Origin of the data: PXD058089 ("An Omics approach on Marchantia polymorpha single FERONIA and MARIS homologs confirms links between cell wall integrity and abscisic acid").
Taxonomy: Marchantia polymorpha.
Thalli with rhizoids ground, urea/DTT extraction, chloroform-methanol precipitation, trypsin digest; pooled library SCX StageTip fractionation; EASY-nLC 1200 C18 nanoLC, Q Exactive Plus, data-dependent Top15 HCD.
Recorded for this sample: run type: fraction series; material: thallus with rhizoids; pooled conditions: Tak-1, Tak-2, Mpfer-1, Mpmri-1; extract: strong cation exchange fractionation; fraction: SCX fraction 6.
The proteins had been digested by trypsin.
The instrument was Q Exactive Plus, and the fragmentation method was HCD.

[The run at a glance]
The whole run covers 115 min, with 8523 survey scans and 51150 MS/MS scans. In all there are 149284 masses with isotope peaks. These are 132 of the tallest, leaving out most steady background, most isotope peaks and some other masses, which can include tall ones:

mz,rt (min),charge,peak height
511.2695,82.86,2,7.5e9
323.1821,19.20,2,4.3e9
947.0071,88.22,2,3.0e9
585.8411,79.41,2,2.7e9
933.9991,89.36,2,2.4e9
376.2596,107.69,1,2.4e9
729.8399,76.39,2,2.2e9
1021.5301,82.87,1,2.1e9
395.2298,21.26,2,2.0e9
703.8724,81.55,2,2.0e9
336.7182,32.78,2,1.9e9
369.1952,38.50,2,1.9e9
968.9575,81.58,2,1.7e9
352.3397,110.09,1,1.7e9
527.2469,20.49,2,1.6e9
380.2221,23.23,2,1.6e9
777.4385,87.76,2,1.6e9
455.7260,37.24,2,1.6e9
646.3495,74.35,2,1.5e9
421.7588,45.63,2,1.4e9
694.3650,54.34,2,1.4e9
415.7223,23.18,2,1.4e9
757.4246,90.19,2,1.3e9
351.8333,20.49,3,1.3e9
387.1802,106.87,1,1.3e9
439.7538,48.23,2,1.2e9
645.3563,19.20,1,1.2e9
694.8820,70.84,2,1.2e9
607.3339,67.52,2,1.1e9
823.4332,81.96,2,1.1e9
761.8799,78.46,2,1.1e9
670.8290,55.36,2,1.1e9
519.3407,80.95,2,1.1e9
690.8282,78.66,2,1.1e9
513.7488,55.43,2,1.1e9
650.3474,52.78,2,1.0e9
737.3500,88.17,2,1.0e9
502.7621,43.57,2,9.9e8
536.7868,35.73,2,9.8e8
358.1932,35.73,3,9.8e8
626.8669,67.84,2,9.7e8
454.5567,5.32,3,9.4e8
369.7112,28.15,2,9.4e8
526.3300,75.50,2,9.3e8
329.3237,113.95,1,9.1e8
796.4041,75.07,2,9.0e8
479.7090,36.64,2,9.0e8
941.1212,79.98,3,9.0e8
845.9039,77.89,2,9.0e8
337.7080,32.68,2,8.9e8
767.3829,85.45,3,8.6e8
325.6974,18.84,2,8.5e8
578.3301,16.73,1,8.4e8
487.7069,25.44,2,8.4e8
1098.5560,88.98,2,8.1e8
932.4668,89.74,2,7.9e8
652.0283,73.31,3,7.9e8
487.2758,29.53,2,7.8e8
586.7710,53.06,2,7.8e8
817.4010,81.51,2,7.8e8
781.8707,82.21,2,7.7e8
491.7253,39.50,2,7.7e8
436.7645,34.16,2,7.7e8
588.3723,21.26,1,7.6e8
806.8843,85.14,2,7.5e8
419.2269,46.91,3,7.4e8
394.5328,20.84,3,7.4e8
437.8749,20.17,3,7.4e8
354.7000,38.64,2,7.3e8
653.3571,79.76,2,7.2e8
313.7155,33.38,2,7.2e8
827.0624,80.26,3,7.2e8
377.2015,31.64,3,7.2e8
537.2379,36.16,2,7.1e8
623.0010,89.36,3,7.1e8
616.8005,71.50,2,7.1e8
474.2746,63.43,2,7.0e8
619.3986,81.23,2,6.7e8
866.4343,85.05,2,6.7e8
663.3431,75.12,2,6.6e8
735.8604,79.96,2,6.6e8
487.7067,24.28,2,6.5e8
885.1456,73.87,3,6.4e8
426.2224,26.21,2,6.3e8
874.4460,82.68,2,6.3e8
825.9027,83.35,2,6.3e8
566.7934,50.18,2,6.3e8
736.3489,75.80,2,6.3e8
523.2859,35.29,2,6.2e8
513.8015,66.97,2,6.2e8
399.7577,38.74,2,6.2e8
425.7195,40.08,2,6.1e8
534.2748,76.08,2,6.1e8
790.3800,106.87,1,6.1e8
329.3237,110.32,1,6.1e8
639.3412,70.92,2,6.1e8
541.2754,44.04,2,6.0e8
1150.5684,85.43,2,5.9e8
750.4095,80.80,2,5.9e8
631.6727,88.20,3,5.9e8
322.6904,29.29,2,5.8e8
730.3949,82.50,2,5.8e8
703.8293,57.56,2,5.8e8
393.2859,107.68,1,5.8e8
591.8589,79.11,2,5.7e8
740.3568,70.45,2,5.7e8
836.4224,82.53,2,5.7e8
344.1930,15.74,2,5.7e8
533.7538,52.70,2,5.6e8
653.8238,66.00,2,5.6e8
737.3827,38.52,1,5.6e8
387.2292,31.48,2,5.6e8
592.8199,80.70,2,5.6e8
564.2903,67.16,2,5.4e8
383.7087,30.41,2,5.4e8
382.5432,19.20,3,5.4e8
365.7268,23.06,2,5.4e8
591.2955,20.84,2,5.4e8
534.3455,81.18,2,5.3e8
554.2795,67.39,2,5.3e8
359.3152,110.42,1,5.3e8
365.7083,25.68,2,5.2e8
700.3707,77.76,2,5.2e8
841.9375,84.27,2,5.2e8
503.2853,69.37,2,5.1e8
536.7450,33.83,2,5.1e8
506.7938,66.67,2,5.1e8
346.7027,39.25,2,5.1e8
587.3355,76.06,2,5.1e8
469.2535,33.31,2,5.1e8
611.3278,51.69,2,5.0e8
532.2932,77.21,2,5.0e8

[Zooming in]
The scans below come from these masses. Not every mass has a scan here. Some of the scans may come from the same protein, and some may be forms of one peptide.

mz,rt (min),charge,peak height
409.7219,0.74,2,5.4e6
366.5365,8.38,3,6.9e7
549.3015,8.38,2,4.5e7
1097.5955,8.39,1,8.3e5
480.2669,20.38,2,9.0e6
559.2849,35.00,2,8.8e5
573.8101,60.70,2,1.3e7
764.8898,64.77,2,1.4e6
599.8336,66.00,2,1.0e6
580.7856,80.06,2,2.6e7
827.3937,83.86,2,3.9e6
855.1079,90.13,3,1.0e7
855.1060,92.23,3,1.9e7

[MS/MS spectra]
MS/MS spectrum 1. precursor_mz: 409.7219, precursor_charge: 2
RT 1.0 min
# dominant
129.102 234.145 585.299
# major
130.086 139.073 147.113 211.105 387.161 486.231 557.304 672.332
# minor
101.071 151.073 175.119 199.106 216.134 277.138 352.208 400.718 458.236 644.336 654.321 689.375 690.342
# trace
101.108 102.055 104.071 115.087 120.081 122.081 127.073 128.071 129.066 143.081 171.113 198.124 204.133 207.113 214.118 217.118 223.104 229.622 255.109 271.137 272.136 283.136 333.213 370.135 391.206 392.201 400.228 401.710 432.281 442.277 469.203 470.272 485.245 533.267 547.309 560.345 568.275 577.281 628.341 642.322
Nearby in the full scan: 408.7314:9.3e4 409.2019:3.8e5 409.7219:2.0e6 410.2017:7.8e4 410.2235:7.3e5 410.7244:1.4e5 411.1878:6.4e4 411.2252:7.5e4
Peptide matches:
#1 DRDVVSK: 99%
Assignments: 101.108 immonium K, 129.102 y1-H2O, 130.086 y1-NH3, 147.113 y1, 216.134 y2-H2O, 217.118 y2-NH3, 234.145 y2, 255.109 b2-NH3, 272.136 b2, 333.213 y3, 352.208 y6^2+, 370.135 b3-NH3, 387.161 b3, 400.718 parent-H2O^2+, 432.281 y4, 458.236 a4, 469.203 b4-NH3, 470.272 internal RDVV, 486.231 b4, 547.309 y5, 557.304 a5, 568.275 b5-NH3, 585.299 b5, 644.336 a6, 654.321 b6-H2O, 672.332 b6

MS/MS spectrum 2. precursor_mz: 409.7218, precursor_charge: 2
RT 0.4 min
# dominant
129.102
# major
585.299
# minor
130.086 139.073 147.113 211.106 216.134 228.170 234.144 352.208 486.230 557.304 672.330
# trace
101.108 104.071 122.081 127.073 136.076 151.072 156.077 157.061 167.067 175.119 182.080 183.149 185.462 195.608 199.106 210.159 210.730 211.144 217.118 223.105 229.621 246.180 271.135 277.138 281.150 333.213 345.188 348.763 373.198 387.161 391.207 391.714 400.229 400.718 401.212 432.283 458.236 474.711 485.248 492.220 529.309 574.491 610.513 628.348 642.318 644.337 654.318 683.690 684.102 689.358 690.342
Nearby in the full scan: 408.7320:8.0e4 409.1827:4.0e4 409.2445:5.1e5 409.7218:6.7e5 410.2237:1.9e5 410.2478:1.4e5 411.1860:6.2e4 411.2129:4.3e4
Same precursor as scan 1. Shared peaks include that scan's b4, b5, b6, y1, y2, y3, y4 and y6^2+.
Peptide matches:
#1 DRDVVSK: 99%
Assignments: 101.108 immonium K, 129.102 y1-H2O, 130.086 y1-NH3, 147.113 y1, 216.134 y2-H2O, 217.118 y2-NH3, 234.144 y2, 333.213 y3, 352.208 y6^2+, 387.161 b3, 400.718 parent-H2O^2+, 401.212 parent-NH3^2+, 432.283 y4, 458.236 a4, 486.230 b4, 557.304 a5, 585.299 b5, 644.337 a6, 654.318 b6-H2O, 672.330 b6

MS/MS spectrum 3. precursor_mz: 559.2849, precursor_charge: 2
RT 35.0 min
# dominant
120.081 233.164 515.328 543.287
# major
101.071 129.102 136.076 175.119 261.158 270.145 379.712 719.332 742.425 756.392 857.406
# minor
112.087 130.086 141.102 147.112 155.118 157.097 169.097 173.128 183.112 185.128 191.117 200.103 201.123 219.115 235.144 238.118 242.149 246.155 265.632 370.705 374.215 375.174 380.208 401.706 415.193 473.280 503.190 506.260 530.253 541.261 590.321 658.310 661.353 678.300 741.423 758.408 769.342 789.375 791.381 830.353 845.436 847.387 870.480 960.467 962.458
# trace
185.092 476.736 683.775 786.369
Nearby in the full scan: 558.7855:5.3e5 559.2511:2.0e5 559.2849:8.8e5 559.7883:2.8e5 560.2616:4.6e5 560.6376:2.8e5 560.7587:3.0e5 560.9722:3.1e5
Peptide matches:
#1 LFAQDPGNAGK: 99%
Assignments: 101.071 immonium Q, 120.081 immonium F, 129.102 y1-H2O, 130.086 y1-NH3, 147.112 y1, 233.164 a2, 261.158 b2, 543.287 y6, 658.310 y7, 769.342 y8-NH3, 786.369 y8, 857.406 y9

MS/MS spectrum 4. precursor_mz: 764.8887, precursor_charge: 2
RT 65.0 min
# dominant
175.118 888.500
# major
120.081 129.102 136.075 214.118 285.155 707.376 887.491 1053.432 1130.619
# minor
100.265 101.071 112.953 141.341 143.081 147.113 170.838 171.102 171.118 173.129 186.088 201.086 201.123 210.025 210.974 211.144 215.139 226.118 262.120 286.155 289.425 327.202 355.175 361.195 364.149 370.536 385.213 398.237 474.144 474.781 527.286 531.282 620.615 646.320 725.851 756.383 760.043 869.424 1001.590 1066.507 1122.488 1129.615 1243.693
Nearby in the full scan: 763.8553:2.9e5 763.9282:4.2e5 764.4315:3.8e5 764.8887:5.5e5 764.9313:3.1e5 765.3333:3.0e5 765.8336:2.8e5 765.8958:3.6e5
Peptide matches: unidentified

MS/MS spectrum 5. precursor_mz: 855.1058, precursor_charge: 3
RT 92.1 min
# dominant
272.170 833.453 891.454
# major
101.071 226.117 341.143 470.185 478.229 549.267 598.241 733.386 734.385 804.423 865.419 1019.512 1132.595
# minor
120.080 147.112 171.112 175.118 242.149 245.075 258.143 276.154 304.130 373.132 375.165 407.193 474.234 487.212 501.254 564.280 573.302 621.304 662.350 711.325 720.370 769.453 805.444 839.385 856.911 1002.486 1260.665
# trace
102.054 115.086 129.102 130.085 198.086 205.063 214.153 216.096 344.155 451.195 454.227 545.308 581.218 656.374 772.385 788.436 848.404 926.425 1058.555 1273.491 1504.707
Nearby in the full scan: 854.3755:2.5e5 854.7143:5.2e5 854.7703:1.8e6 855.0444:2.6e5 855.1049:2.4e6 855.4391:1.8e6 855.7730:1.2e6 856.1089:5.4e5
Peptide matches:
#1 VAVGM(+15.99)VFLPQDEQLQSAALAAMEK with an M+1 precursor: 99%
Assignments: 101.071 immonium Q, 102.054 immonium E, 120.080 immonium F, 129.102 y1-H2O, 130.085 y1-NH3, 147.112 y1, 171.112 b2, 198.086 internal QS-H2O, 205.063 internal GM(+15.99), 214.153 internal QL-CO, 216.096 internal QS, 226.117 internal PQ, 242.149 internal QL, 245.075 internal DE, 258.143 y2-H2O, 276.154 y2, 304.130 internal VGM(+15.99), 341.143 internal PQD, 373.132 internal QDE, 375.165 internal AVGM(+15.99), 407.193 y3, 451.195 internal GM(+15.99)VF, 454.227 internal LPQD, 470.185 internal PQDE, 474.234 b5, 478.229 y4, 501.254 y10-H2O^2+, 545.308 a6, 549.267 y5, 573.302 b6, 598.241 internal PQDEQ, 656.374 b7-CH4SO, 662.350 y6, 711.325 internal PQDEQL, 720.370 b7, 733.386 y7, 734.385 y7 isotope, 769.453 b8-CH4SO, 804.423 y8, 833.453 b8, 856.911 y16-NH3^2+, 865.419 y16^2+, 891.454 y9, 1002.486 y10-NH3, 1019.512 y10, 1058.555 b10, 1132.595 y11

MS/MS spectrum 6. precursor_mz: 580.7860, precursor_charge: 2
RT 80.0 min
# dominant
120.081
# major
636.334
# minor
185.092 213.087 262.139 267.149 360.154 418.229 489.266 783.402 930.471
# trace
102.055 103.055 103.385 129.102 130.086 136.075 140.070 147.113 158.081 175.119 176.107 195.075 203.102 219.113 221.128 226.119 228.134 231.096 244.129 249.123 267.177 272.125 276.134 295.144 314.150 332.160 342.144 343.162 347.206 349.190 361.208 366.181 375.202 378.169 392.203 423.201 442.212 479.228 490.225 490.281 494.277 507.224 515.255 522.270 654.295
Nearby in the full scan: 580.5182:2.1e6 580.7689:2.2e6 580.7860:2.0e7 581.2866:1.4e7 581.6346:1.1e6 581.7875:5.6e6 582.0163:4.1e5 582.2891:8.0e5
Peptide matches:
#1 ETFFFAGVDK: 99%
Assignments: 102.055 a1, 120.081 immonium F, 129.102 y1-H2O, 130.086 y1-NH3, 147.113 y1, 203.102 a2, 213.087 b2-H2O, 219.113 internal FA, 221.128 internal TF-CO, 228.134 internal AGV, 231.096 b2, 244.129 y2-H2O, 249.123 internal TF, 262.139 y2, 267.149 internal FF-CO, 272.125 internal GVD, 276.134 internal FAG, 295.144 internal FF, 343.162 internal AGVD, 360.154 b3-H2O, 361.208 y3, 366.181 internal FFA, 375.202 internal FAGV, 378.169 b3, 392.203 y7^2+, 418.229 y4, 423.201 internal FFAG, 442.212 internal FFF, 489.266 y5, 507.224 b4-H2O, 636.334 y6, 654.295 b5-H2O, 783.402 y7, 930.471 y8

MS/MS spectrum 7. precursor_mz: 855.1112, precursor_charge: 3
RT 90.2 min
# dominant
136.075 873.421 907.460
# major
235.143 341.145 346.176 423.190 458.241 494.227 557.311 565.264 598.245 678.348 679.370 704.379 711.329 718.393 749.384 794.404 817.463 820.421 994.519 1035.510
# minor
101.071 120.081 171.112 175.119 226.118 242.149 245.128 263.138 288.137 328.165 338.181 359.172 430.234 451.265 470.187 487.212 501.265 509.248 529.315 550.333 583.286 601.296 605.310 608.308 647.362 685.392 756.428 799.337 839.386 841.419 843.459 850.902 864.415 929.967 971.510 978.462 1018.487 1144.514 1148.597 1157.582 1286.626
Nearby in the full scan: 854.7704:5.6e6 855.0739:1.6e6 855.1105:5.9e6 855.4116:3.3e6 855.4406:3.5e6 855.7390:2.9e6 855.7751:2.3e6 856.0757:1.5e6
Peptide matches:
#1 VAVGMVFLPQDEQLQSAALAAM(+15.99)EK with an M+1 precursor: 90%
Assignments: 101.071 immonium Q, 120.081 immonium F, 171.112 b2, 226.118 internal PQ, 242.149 internal QL, 288.137 internal VGM, 341.145 internal PQD, 359.172 internal AVGM, 423.190 y3, 458.241 b5, 470.187 internal PQDE, 494.227 y4, 501.265 y5-CH4SO, 529.315 a6, 557.311 b6, 565.264 y5, 598.245 internal PQDEQ, 678.348 y6, 685.392 y7-CH4SO, 704.379 b7, 711.329 internal PQDEQL, 749.384 y7, 756.428 y8-CH4SO, 817.463 b8, 820.421 y8, 841.419 y16-CH4SO^2+, 843.459 y9-CH4SO, 864.415 y16-H2O^2+, 873.421 y16^2+, 907.460 y9, 929.967 y17^2+, 971.510 y10-CH4SO, 1018.487 y10-NH3, 1035.510 y10, 1148.597 y11

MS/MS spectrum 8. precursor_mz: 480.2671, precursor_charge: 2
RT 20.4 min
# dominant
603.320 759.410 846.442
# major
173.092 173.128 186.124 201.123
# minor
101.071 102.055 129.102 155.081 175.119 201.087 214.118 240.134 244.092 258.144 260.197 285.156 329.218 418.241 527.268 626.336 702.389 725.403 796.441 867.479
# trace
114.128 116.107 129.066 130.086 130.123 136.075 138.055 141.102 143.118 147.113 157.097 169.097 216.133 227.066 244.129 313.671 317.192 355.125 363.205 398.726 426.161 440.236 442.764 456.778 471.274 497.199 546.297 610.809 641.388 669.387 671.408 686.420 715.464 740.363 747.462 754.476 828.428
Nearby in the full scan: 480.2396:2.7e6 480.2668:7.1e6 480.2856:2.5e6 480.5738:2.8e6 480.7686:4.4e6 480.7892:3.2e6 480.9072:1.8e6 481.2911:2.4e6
Peptide matches:
#1 ISGVGQTAAR: 99%
Assignments: 101.071 immonium Q, 129.102 internal GV-CO, 155.081 internal TA-H2O, 157.097 internal GV, 173.092 internal TA, 173.128 a2, 175.119 y1, 201.123 b2, 214.118 internal GVG, 240.134 b3-H2O, 244.129 internal SGV, 258.144 b3, 285.156 internal VGQ, 317.192 y3, 418.241 y4, 546.297 y5, 603.320 y6, 702.389 y7, 759.410 y8, 828.428 y9-H2O, 846.442 y9
Likely co-fragmented peptide: AEQDQAAVVSHQR, charge 3, m/z 480.24; its peaks: 201.087 b2, 440.236 y3, 527.268 y4, 626.336 y5, 725.403 y6, 796.441 y7, 867.479 y8

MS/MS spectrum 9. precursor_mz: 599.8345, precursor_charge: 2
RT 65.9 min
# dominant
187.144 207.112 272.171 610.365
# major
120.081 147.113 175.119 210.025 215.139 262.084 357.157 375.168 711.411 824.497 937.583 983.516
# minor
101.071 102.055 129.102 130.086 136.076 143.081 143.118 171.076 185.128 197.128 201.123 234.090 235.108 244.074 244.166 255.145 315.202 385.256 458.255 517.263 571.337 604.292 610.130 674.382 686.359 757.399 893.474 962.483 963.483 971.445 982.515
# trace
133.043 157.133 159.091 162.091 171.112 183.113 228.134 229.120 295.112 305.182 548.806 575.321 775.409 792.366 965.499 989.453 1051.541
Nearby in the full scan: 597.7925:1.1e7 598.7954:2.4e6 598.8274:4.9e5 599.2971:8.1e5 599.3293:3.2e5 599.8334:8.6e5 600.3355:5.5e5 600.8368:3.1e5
Peptide matches:
#1 C(+57.02)TLLTPQPLR: 95%
Assignments: 101.071 immonium Q, 133.043 a1, 175.119 y1, 234.090 a2, 244.074 b2-H2O, 262.084 b2, 357.157 b3-H2O, 375.168 b3, 385.256 y3, 610.365 y5, 686.359 b6, 711.411 y6, 824.497 y7, 937.583 y8

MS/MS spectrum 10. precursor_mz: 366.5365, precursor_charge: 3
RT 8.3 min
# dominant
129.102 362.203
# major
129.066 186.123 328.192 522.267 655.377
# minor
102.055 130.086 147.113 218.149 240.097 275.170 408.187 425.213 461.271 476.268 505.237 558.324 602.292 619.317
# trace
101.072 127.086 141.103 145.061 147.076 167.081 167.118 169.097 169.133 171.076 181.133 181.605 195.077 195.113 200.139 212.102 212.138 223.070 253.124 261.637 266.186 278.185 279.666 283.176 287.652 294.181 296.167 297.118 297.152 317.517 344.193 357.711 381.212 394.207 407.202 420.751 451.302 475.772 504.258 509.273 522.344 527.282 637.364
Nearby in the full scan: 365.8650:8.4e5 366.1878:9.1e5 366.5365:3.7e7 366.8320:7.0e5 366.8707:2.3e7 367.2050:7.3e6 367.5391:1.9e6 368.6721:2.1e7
Peptide matches:
#1 EQGKPPVSGAK: 99%
Assignments: 101.072 immonium Q, 102.055 a1, 129.066 internal GA, 129.102 y1-H2O, 130.086 y1-NH3, 145.061 internal SG, 147.113 y1, 167.118 internal PP-CO, 181.605 y4^2+, 186.123 internal GK, 195.113 internal PP, 200.139 y2-H2O, 218.149 y2, 240.097 b2-H2O, 261.637 b5-H2O^2+, 275.170 y3, 279.666 y6^2+, 283.176 internal GKP, 294.181 internal PPV, 297.118 b3-H2O, 328.192 y7^2+, 344.193 y4-H2O, 362.203 y4, 381.212 internal PPVS, 420.751 y9^2+, 425.213 b4-H2O, 461.271 y5, 475.772 y10-H2O^2+, 476.268 y10-NH3^2+, 509.273 internal PPVSGA, 522.267 b5-H2O, 558.324 y6, 619.317 b6-H2O, 637.364 y7-H2O, 655.377 y7

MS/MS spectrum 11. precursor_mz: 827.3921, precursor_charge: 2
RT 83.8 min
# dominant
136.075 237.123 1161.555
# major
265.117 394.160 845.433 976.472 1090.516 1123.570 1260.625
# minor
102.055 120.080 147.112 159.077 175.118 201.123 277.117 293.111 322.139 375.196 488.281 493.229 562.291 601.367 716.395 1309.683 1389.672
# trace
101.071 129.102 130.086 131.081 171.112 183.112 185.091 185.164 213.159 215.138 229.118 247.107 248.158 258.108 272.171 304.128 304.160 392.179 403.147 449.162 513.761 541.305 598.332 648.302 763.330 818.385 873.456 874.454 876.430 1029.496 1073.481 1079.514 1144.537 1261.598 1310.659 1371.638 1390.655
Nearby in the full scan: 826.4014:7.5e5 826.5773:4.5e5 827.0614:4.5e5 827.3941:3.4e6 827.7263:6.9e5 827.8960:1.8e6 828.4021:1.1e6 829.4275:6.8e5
Peptide matches:
#1 TYEVANMEDILAER: 99%
Assignments: 102.055 immonium E, 136.075 immonium Y, 171.112 internal VA, 175.118 y1, 201.123 internal EV-CO, 229.118 internal EV, 237.123 a2, 247.107 b2-H2O, 265.117 b2, 293.111 internal YE, 304.160 y2, 375.196 y3, 392.179 internal YEV, 394.160 b3, 488.281 y4, 493.229 b4, 601.367 y5, 716.395 y6, 818.385 parent-H2O^2+, 845.433 y7, 976.472 y8, 1073.481 y9-NH3, 1090.516 y9, 1144.537 y10-NH3, 1161.555 y10, 1260.625 y11, 1389.672 y12

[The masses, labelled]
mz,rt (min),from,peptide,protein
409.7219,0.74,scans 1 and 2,DRDVVSK,Exocyst complex component Sec10 (A0A176VHB3)
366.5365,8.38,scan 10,EQGKPPVSGAK,glutamate synthase (ferredoxin) (A0A176VWF3)
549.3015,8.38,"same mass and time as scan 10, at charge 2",EQGKPPVSGAK,glutamate synthase (ferredoxin) (A0A176VWF3)
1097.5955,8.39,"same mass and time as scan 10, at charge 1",EQGKPPVSGAK,glutamate synthase (ferredoxin) (A0A176VWF3)
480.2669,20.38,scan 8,ISGVGQTAAR,Exocyst complex component Sec10 (A0A176VHB3)
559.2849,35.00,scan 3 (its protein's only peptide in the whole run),LFAQDPGNAGK,Alliinase C-terminal domain-containing protein (A0A176W9F5) (rests on one peptide)
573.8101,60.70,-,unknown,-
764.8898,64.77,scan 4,unknown,-
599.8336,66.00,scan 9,C(+57.02)TLLTPQPLR,Exocyst complex component Sec10 (A0A176VHB3)
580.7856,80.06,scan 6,ETFFFAGVDK,3-hydroxyacyl-[acyl-carrier-protein] dehydratase (A0A176VCL8)
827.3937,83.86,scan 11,TYEVANMEDILAER,glutamate synthase (ferredoxin) (A0A176VWF3)
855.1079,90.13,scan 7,VAVGMVFLPQDEQLQSAALAAM(+15.99)EK with an M+1 precursor,glutamate synthase (ferredoxin) (A0A176VWF3)
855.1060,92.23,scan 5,VAVGM(+15.99)VFLPQDEQLQSAALAAMEK with an M+1 precursor,glutamate synthase (ferredoxin) (A0A176VWF3)

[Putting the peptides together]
- Scans 1, 2, 8 and 9: 3 peptides of Exocyst complex component Sec10 (AXG93_1860s1140, A0A176VHB3). These scans cover residues 83-89, 244-253 and 609-618 of its 963 residues.
- Scans 5, 7, 10 and 11: 3 peptides of glutamate synthase (ferredoxin) (AXG93_3217s1470, A0A176VWF3). These scans cover residues 111-124 and 187-221 of its 1641 residues.